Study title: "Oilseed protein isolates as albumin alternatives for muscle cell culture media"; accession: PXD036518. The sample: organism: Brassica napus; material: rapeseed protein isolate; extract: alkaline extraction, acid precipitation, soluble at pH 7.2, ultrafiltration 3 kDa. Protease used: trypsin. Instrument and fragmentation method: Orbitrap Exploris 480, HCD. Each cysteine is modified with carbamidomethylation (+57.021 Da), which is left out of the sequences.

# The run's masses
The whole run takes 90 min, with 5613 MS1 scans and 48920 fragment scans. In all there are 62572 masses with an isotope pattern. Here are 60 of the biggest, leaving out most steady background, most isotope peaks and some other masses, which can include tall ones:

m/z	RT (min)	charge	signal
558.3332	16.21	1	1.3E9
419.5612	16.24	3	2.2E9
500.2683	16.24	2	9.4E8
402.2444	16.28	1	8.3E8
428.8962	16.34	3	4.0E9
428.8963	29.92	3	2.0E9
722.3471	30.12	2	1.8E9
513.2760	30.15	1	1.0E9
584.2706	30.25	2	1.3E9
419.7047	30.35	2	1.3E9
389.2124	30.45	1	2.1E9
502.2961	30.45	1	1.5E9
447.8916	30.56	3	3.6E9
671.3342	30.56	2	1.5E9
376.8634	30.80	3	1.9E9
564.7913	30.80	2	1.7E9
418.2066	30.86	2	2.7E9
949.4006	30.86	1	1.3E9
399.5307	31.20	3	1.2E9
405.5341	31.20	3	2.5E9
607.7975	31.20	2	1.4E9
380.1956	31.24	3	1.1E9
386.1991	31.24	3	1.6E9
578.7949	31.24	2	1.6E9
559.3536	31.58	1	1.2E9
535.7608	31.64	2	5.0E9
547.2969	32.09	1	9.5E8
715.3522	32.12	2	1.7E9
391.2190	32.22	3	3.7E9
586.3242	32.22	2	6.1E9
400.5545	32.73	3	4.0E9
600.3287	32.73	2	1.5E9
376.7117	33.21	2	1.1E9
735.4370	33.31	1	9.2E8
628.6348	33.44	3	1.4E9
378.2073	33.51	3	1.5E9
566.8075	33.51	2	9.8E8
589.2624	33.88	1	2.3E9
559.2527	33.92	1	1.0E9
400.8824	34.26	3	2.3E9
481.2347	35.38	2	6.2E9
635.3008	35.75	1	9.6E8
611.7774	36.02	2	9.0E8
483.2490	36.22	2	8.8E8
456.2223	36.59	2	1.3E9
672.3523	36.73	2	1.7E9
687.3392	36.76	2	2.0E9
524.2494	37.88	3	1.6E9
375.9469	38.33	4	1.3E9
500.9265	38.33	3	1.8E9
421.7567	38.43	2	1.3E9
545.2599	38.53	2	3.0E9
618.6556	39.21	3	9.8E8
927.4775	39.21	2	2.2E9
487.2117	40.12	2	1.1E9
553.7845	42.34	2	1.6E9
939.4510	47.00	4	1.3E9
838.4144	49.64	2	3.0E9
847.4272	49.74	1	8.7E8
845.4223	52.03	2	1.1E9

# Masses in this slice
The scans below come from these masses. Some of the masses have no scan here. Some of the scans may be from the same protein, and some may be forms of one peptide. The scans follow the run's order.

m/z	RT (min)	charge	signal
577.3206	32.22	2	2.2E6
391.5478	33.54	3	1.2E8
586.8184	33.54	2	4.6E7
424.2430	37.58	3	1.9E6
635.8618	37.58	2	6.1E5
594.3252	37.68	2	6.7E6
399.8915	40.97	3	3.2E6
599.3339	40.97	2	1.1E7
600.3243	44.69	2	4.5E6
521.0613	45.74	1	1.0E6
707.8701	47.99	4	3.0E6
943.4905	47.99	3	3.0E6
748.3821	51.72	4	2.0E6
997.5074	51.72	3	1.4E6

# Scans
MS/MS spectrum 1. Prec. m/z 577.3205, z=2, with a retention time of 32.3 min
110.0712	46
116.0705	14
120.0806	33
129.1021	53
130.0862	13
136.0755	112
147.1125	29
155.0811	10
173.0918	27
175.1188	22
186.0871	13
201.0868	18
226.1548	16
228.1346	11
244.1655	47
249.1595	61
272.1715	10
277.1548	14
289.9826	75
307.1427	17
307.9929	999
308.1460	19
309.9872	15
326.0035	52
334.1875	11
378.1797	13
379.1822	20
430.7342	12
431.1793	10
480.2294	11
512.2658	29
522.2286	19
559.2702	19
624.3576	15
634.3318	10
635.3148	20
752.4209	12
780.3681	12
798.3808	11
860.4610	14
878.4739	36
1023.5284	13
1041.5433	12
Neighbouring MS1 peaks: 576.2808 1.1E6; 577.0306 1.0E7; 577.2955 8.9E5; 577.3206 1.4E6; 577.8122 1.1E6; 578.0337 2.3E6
Annotated peaks: 110.0712 H immonium; 129.1021 y1-H2O; 130.0862 y1-NH3; 136.0755 Y immonium; 147.1125 y1; 226.1548 y2-H2O; 244.1655 y2; 249.1595 a2; 277.1548 b2; 430.7342 y8-NH3 2+; 512.2658 y9-NH3 2+; 780.3681 b7-NH3; 860.4610 y8-NH3; 1023.5284 y9-NH3
Rank 1: IYQT[Dehydrated]ATHLPK 0.20 / IYQTAT[Dehydrated]HLPK 0.20 / other 0.60
Positional isomers that this scan does not fully resolve.

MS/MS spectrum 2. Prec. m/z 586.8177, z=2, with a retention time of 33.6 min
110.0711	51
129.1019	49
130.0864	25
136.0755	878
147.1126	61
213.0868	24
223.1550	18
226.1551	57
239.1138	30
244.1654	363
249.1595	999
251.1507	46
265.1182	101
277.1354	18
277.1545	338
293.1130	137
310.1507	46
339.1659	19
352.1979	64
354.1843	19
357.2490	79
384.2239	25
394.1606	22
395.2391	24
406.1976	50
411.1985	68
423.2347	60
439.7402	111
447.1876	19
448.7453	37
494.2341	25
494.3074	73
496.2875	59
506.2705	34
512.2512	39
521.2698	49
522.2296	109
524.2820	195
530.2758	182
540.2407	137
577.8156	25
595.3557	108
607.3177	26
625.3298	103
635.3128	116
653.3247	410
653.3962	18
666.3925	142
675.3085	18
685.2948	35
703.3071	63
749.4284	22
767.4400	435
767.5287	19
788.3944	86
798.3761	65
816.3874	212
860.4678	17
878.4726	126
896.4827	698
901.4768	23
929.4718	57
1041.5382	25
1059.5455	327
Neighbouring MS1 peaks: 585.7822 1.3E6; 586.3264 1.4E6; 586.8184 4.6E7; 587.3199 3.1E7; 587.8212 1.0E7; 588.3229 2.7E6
Annotated peaks: 110.0711 H immonium; 129.1019 y1-H2O; 130.0864 y1-NH3; 136.0755 Y immonium; 147.1126 y1; 223.1550 internal HL-CO; 226.1551 y2-H2O; 239.1138 internal TH; 244.1654 y2; 249.1595 a2; 251.1507 internal HL; 265.1182 internal YQ[Deamidated]-CO; 277.1545 b2; 293.1130 internal YQ[Deamidated]; 310.1507 internal ATH; 352.1979 internal THL; 357.2490 y3; 384.2239 y7 2+; 394.1606 internal YQ[Deamidated]T; 406.1976 b3; 411.1985 internal TATH; 423.2347 internal ATHL; 439.7402 y8-H2O 2+; 448.7453 y8 2+; 494.3074 y4; 521.2698 y9-H2O 2+; 530.2758 y9 2+; 577.8156 p-H2O 2+; 595.3557 y5; 666.3925 y6; 749.4284 y7-H2O; 767.4400 y7; 788.3944 a7; 798.3761 b7-H2O; 816.3874 b7; 878.4726 y8-H2O; 896.4827 y8; 901.4768 a8; 929.4718 b8; 1041.5382 y9-H2O; 1059.5455 y9
Rank 1: IYQ[Deamidated]TATHLPK 0.99

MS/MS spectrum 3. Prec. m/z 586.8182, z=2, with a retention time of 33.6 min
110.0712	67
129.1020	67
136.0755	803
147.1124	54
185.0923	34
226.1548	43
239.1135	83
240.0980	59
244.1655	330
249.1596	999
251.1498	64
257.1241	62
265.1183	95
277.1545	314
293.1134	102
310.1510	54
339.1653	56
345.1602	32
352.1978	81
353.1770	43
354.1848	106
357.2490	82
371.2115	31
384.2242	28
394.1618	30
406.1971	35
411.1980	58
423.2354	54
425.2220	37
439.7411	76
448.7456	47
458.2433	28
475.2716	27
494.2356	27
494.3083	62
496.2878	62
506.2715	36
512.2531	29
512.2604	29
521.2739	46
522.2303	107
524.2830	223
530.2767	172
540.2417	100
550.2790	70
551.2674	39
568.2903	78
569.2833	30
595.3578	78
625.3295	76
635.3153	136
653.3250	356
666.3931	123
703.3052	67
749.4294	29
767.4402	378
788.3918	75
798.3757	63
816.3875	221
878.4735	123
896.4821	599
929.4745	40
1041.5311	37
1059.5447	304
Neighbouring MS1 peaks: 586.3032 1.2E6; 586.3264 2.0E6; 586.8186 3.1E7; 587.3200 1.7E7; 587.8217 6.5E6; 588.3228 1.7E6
The same precursor as scan 2 and at about the same time. Shared peaks include scan 2's y5, y6, y7, y7 2+, y8, y8 2+, y9 and y9 2+.
Annotated peaks: 110.0712 H immonium; 129.1020 y1-H2O; 136.0755 Y immonium; 147.1124 y1; 226.1548 y2-H2O; 239.1135 internal TH; 244.1655 y2; 249.1596 a2; 251.1498 internal HL; 265.1183 internal YQ[Deamidated]-CO; 277.1545 b2; 293.1134 internal YQ[Deamidated]; 310.1510 internal ATH; 352.1978 internal THL; 357.2490 y3; 384.2242 y7 2+; 394.1618 internal YQ[Deamidated]T; 406.1971 b3; 411.1980 internal TATH; 423.2354 internal ATHL; 439.7411 y8-H2O 2+; 448.7456 y8 2+; 494.3083 y4; 521.2739 y9-H2O 2+; 530.2767 y9 2+; 595.3578 y5; 666.3931 y6; 749.4294 y7-H2O; 767.4402 y7; 788.3918 a7; 798.3757 b7-H2O; 816.3875 b7; 878.4735 y8-H2O; 896.4821 y8; 929.4745 b8; 1041.5311 y9-H2O; 1059.5447 y9
Rank 1: IYQ[Deamidated]TATHLPK 0.99

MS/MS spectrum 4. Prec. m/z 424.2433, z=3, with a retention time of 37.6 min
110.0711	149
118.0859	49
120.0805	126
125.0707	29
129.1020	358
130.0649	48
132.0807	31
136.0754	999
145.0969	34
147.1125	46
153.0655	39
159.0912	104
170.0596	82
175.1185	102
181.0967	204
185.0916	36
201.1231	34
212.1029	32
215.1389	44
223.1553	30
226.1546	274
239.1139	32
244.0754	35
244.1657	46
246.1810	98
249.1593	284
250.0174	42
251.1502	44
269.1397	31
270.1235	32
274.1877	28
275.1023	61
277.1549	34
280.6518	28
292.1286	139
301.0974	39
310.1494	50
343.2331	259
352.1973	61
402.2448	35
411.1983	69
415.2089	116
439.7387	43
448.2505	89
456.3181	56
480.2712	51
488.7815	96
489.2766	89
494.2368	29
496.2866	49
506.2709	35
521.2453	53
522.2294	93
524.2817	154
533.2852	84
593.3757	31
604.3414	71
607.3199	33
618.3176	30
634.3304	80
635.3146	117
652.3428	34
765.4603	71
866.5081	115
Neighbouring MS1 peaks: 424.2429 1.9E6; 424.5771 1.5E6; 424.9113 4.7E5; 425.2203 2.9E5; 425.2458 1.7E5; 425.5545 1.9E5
Annotated peaks: 110.0711 H immonium; 118.0859 y1; 136.0754 Y immonium; 246.1810 y2; 249.1593 a2; 277.1549 b2; 310.1494 internal ATH; 343.2331 y3; 352.1973 internal THL; 411.1983 internal TATH; 456.3181 y4; 488.7815 y9-H2O 2+; 489.2766 y9-NH3 2+; 593.3757 y5; 765.4603 y7; 866.5081 y8
Rank 1: IYQTATHLPKV 0.99

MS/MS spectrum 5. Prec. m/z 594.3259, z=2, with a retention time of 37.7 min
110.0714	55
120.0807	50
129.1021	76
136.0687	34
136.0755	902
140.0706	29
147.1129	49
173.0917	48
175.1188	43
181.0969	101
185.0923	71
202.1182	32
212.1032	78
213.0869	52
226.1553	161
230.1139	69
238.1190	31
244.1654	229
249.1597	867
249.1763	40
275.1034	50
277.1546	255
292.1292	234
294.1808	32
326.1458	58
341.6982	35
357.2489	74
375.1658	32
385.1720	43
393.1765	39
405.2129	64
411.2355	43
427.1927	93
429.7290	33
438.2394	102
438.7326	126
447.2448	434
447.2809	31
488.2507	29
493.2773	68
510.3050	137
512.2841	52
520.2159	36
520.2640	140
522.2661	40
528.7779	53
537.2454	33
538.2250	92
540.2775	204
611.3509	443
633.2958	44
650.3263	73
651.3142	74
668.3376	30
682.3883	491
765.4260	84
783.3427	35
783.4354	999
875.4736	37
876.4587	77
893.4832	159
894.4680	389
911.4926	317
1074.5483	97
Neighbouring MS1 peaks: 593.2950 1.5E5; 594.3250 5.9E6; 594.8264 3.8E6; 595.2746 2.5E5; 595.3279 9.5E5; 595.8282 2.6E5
Against scan 3, this peptide measures about 15.02 Da heavier. The peaks in common include scan 3's b2, y1, y2 and y3. Moved by the same mass: scan 3's y8 to 911.4926, y9 to 1074.5483.
Annotated peaks: 110.0714 H immonium; 129.1021 y1-H2O; 136.0755 Y immonium; 147.1129 y1; 173.0917 internal TA; 202.1182 internal QT-CO; 212.1032 internal QT-H2O; 226.1553 y2-H2O; 230.1139 internal QT; 244.1654 y2; 249.1597 a2; 277.1546 b2; 292.1292 internal YQ; 326.1458 internal ATH[Oxidation]; 341.6982 y6 2+; 357.2489 y3; 375.1658 internal YQT-H2O; 393.1765 internal YQT; 405.2129 b3; 427.1927 internal TATH[Oxidation]; 447.2448 y8-H2O 2+; 488.2507 b4-H2O; 493.2773 y4-NH3; 510.3050 y4; 528.7779 y9-H2O 2+; 611.3509 y5; 682.3883 y6; 765.4260 y7-H2O; 783.4354 y7; 893.4832 y8-H2O; 894.4680 y8-NH3; 911.4926 y8; 1074.5483 y9
Rank 1: IYQTATH[Oxidation]LPK 0.90

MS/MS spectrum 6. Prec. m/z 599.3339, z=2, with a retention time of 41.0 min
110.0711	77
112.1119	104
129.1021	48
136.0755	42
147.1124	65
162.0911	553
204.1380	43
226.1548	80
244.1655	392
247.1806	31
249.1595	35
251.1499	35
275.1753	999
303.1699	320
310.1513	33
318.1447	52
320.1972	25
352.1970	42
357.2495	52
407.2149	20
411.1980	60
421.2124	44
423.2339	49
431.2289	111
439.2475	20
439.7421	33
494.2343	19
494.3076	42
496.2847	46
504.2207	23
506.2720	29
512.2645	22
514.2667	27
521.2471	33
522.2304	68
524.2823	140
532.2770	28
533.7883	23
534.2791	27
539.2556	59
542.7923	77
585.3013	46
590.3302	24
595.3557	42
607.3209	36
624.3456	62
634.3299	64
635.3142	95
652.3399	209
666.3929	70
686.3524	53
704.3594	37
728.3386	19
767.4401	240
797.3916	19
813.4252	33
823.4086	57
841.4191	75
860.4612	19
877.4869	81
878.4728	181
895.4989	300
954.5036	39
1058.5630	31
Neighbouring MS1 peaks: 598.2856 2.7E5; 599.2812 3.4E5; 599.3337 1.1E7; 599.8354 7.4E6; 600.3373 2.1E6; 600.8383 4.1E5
Compared with scan 5, this peptide measures about 10.02 Da heavier. Shared peaks include scan 5's y1, y2 and y3.
Annotated peaks: 110.0711 H immonium; 112.1119 a1; 129.1021 y1-H2O; 136.0755 Y immonium; 147.1124 y1; 226.1548 y2-H2O; 244.1655 y2; 251.1499 internal HL; 275.1753 a2; 303.1699 b2; 310.1513 internal ATH; 352.1970 internal THL; 357.2495 y3; 411.1980 internal TATH; 421.2124 b7 2+; 423.2339 internal ATHL; 431.2289 b3; 439.2475 y8-H2O 2+; 439.7421 y8-NH3 2+; 494.3076 y4; 514.2667 b4-H2O; 532.2770 b4; 585.3013 b5-H2O; 590.3302 p-H2O 2+; 595.3557 y5; 666.3929 y6; 686.3524 b6-H2O; 704.3594 b6; 767.4401 y7; 813.4252 a7; 823.4086 b7-H2O; 841.4191 b7; 877.4869 y8-H2O; 878.4728 y8-NH3; 895.4989 y8; 954.5036 b8; 1058.5630 y9
Rank 1: [Delta:H(2)C(2)]-IYQTATHLPK 0.80 / other 0.20

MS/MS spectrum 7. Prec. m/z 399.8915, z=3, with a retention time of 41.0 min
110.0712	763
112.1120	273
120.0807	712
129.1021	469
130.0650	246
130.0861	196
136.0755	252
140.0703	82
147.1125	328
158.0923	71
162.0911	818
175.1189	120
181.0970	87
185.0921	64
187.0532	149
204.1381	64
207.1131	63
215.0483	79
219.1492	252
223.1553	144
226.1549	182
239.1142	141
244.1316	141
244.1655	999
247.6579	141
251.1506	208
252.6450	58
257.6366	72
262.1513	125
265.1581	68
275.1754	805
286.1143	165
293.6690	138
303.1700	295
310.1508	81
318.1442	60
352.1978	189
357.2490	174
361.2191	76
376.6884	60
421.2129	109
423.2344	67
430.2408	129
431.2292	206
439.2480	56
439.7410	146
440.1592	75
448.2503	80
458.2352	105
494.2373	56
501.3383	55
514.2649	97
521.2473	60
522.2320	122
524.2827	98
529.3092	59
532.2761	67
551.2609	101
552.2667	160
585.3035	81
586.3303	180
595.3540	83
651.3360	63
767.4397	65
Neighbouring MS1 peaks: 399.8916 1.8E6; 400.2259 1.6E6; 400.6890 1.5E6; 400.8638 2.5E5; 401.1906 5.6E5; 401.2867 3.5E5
Compared with scan 5, the neutral mass is about 10.02 Da heavier. The peaks in common include that scan's y1, y2 and y3.
Annotated peaks: 110.0712 H immonium; 112.1120 a1; 129.1021 y1-H2O; 130.0861 y1-NH3; 136.0755 Y immonium; 147.1125 y1; 223.1553 internal HL-CO; 226.1549 y2-H2O; 239.1142 internal TH; 244.1655 y2; 247.6579 y4 2+; 251.1506 internal HL; 275.1754 a2; 303.1700 b2; 310.1508 internal ATH; 352.1978 internal THL; 357.2490 y3; 421.2129 b7 2+; 423.2344 internal ATHL; 431.2292 b3; 439.2480 y8-H2O 2+; 439.7410 y8-NH3 2+; 448.2503 y8 2+; 514.2649 b4-H2O; 532.2761 b4; 585.3035 b5-H2O; 595.3540 y5; 767.4397 y7
Rank 1: [Delta:H(2)C(2)]-IYQTATHLPK 0.90

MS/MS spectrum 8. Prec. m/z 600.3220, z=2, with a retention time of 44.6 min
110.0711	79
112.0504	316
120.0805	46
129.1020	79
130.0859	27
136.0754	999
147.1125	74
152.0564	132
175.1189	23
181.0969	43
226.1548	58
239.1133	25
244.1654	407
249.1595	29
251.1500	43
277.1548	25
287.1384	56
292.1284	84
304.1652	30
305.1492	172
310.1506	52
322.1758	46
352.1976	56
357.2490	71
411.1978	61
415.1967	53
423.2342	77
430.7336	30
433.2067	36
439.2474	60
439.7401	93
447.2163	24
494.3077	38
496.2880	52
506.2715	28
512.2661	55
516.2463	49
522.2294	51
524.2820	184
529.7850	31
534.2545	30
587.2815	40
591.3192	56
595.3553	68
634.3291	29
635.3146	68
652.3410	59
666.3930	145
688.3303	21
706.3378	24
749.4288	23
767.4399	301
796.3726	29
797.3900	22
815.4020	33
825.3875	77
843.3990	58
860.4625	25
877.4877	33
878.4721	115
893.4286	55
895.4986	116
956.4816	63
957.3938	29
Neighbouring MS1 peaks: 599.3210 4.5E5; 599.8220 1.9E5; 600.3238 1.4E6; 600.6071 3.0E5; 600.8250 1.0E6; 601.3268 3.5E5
Annotated peaks: none made
Rank 1: no reliable match

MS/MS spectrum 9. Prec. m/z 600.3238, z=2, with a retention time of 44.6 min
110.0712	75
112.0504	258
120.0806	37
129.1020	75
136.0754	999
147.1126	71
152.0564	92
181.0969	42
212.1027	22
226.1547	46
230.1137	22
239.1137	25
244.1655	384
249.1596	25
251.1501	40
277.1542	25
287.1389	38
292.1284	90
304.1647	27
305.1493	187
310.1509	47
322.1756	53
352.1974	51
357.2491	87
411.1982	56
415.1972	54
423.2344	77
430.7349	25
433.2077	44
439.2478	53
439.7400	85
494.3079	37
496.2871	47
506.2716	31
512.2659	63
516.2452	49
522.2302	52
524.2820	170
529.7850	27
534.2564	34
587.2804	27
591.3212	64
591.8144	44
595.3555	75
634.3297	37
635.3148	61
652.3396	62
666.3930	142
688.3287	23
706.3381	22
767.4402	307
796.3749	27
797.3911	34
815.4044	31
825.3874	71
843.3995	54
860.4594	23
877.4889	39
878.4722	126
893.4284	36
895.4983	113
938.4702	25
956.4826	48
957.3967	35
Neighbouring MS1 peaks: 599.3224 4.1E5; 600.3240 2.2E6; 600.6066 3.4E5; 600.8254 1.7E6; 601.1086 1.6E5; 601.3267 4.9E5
Against scan 7, this peptide measures about 1.98 Da heavier. The peaks in common include that scan's y1, y2, y3, y5 and y7. Moved by the same mass: scan 7's b2 to 305.1493, b3 to 433.2077, b4 to 534.2564.
Annotated peaks: 110.0712 H immonium; 129.1020 y1-H2O; 136.0754 Y immonium; 147.1126 y1; 212.1027 internal QT-H2O; 226.1547 y2-H2O; 230.1137 internal QT; 239.1137 internal TH; 244.1655 y2; 251.1501 internal HL; 277.1542 a2; 287.1389 b2-H2O; 292.1284 internal YQ; 305.1493 b2; 310.1509 internal ATH; 352.1974 internal THL; 357.2491 y3; 411.1982 internal TATH; 415.1972 b3-H2O; 423.2344 internal ATHL; 433.2077 b3; 439.2478 y8-H2O 2+; 439.7400 y8-NH3 2+; 494.3079 y4; 516.2452 b4-H2O; 529.7850 y9 2+; 534.2564 b4; 587.2804 b5-H2O; 591.3212 p-H2O 2+; 591.8144 p-NH3 2+; 595.3555 y5; 666.3930 y6; 688.3287 b6-H2O; 706.3381 b6; 767.4402 y7; 815.4044 a7; 825.3874 b7-H2O; 843.3995 b7; 877.4889 y8-H2O; 878.4722 y8-NH3; 895.4983 y8; 938.4702 b8-H2O; 956.4826 b8
Rank 1: [Formyl]-IYQTATHLPK 0.85 / other 0.15

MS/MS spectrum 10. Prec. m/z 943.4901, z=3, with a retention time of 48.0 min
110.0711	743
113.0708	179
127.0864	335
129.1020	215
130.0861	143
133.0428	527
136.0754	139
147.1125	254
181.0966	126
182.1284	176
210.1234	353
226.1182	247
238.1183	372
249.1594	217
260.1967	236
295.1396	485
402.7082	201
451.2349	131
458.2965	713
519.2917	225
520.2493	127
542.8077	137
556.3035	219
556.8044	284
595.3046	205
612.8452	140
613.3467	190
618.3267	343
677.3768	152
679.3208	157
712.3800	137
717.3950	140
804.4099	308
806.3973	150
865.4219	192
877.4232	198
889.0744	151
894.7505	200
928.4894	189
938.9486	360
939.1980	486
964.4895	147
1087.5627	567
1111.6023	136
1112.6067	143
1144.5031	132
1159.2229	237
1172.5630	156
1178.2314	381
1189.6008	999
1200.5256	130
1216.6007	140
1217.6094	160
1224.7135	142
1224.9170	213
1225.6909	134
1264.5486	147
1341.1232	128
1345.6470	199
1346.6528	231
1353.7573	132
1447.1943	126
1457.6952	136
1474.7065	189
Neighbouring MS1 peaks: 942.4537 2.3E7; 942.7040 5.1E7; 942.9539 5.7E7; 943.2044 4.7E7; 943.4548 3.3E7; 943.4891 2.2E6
Annotated peaks: 110.0711 H immonium; 129.1020 y1-H2O; 130.0861 y1-NH3; 133.0428 C(cam) immonium; 136.0754 Y immonium; 147.1125 y1; 249.1594 a2; 519.2917 y4; 595.3046 y10 2+; 679.3208 y5; 712.3800 internal PKVCNI; 865.4219 y7; 928.4894 b8; 964.4895 y8; 1189.6008 y10
Rank 1: IYQTATHLPKVCNIPQVSVCPFQK 0.90

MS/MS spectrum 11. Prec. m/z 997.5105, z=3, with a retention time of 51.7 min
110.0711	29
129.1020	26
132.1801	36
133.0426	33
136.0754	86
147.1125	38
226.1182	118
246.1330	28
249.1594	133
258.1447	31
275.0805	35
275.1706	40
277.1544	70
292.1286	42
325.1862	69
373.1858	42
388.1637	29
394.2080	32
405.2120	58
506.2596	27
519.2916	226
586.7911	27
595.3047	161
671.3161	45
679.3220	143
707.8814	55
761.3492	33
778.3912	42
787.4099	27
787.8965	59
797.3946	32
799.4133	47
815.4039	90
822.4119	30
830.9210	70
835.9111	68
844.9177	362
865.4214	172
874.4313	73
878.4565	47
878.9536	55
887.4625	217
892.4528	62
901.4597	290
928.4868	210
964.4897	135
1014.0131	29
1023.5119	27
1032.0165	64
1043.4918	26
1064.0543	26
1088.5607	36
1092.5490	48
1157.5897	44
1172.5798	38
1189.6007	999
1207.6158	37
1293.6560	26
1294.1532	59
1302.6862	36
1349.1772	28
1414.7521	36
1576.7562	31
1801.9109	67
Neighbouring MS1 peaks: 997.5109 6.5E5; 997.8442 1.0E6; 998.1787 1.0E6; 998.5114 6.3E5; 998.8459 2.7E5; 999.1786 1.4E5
Relative to scan 10, the neutral mass is about 162.06 Da heavier. The peaks in common include scan 10's b8, y1, y4, y5, y7, y8, y10 and y10 2+.
Annotated peaks: 110.0711 H immonium; 129.1020 y1-H2O; 133.0426 C(cam) immonium; 136.0754 Y immonium; 147.1125 y1; 226.1182 internal PQ; 249.1594 a2; 258.1447 y2-NH3; 275.0805 internal CN; 275.1706 y2; 277.1544 b2; 292.1286 internal YQ; 325.1862 internal NIP; 373.1858 internal PFQ; 388.1637 internal CNI; 405.2120 b3; 506.2596 b4; 519.2916 y4; 586.7911 y10-NH3 2+; 595.3047 y10 2+; 671.3161 internal PQVSVC; 679.3220 y5; 707.8814 b11 2+; 761.3492 internal PK[Hex]VCN; 778.3912 y6; 787.4099 a7; 787.8965 b12 2+; 797.3946 b7-H2O; 815.4039 b7; 835.9111 b13-H2O 2+; 844.9177 b13 2+; 865.4214 y7; 874.4313 internal PK[Hex]VCNI; 892.4528 b14-H2O 2+; 901.4597 b14 2+; 928.4868 b8; 964.4897 y8; 1014.0131 b16 2+; 1023.5119 y16-NH3 2+; 1032.0165 y16 2+; 1088.5607 y17 2+; 1092.5490 y9; 1172.5798 y10-NH3; 1189.6007 y10; 1207.6158 y19 2+; 1293.6560 y21 2+; 1294.1532 y21 2+ 13C; 1302.6862 y11; 1349.1772 y22-NH3 2+; 1414.7521 b11; 1576.7562 y13; 1801.9109 b14
Rank 1: IYQTATHLPK[Hex]VCNIPQVSVCPFQK 0.70 / other 0.30

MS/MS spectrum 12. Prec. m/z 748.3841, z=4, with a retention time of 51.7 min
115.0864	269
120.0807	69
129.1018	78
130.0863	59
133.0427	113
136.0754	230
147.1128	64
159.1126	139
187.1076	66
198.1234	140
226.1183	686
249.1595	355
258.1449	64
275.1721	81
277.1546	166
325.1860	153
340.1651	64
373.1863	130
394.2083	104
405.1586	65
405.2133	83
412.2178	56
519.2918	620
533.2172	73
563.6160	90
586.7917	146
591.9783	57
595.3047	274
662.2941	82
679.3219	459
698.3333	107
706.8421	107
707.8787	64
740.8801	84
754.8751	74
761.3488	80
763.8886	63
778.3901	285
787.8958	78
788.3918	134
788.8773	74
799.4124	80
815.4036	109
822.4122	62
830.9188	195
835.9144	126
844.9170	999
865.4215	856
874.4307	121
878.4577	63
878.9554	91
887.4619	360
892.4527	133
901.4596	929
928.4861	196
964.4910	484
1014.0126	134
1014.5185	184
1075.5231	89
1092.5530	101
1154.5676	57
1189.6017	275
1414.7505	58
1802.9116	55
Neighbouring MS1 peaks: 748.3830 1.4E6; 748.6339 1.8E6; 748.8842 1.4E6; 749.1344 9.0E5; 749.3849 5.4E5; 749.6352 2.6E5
Annotated peaks: 120.0807 F immonium; 129.1018 y1-H2O; 130.0863 y1-NH3; 133.0427 C(cam) immonium; 136.0754 Y immonium; 147.1128 y1; 159.1126 internal VS-CO; 187.1076 internal VS; 198.1234 internal PQ-CO; 226.1183 internal PQ; 249.1595 a2; 258.1449 y2-NH3; 275.1721 y2; 277.1546 b2; 325.1860 internal NIP; 340.1651 y5 2+; 373.1863 internal PFQ; 405.1586 internal CPF; 405.2133 b3; 412.2178 internal PQVS; 519.2918 y4; 533.2172 internal CPFQ; 563.6160 b13 3+; 586.7917 y10-NH3 2+; 595.3047 y10 2+; 662.2941 y5-NH3; 679.3219 y5; 707.8787 b11 2+; 761.3488 internal PK[Hex]VCN; 778.3901 y6; 787.8958 b12 2+; 788.3918 b12 2+ 13C; 788.8773 y13 2+; 815.4036 b7; 835.9144 b13-H2O 2+; 844.9170 b13 2+; 865.4215 y7; 874.4307 internal PK[Hex]VCNI; 892.4527 b14-H2O 2+; 901.4596 b14 2+; 928.4861 b8; 964.4910 y8; 1014.0126 b16 2+; 1014.5185 b16 2+ 13C; 1075.5231 y9-NH3; 1092.5530 y9; 1189.6017 y10; 1414.7505 b11
Rank 1: IYQTATHLPK[Hex]VCNIPQVSVCPFQK 0.40 / other 0.60

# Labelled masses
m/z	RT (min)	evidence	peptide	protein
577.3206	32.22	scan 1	IYQT[Dehydrated]ATHLPK (only a guess)	NAP1 (or a close relative), if the peptide is right
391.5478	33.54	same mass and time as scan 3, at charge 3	IYQ[Deamidated]TATHLPK	NAP1 (or a close relative)
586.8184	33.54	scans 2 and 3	IYQ[Deamidated]TATHLPK	NAP1 (or a close relative)
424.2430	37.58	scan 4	IYQTATHLPKV	NAP1 (or a close relative)
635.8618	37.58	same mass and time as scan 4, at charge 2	IYQTATHLPKV	NAP1 (or a close relative)
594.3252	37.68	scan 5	IYQTATH[Oxidation]LPK	NAP1 (or a close relative)
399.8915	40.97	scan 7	[Delta:H(2)C(2)]-IYQTATHLPK	NAP1 (or a close relative)
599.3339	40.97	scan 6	[Delta:H(2)C(2)]-IYQTATHLPK (uncertain)	NAP1 (or a close relative), if the peptide is right
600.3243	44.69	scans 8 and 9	[Formyl]-IYQTATHLPK	NAP1 (or a close relative)
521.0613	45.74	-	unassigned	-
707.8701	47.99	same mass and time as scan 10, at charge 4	IYQTATHLPKVCNIPQVSVCPFQK	NAP1 (or a close relative)
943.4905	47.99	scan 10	IYQTATHLPKVCNIPQVSVCPFQK	NAP1 (or a close relative)
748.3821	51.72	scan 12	IYQTATHLPK[Hex]VCNIPQVSVCPFQK (only a guess)	NAP1 (or a close relative), if the peptide is right
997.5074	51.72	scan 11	IYQTATHLPK[Hex]VCNIPQVSVCPFQK (uncertain)	NAP1 (or a close relative), if the peptide is right

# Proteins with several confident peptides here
- Scans 2, 3, 4, 5, 7, 9 and 10: 3 peptides of Napin (NAP1, P17333). These scans cover residues 150-173 of its 180 residues. Each could also come from a close relative. Scans 1, 6, 11 and 12 may belong here too.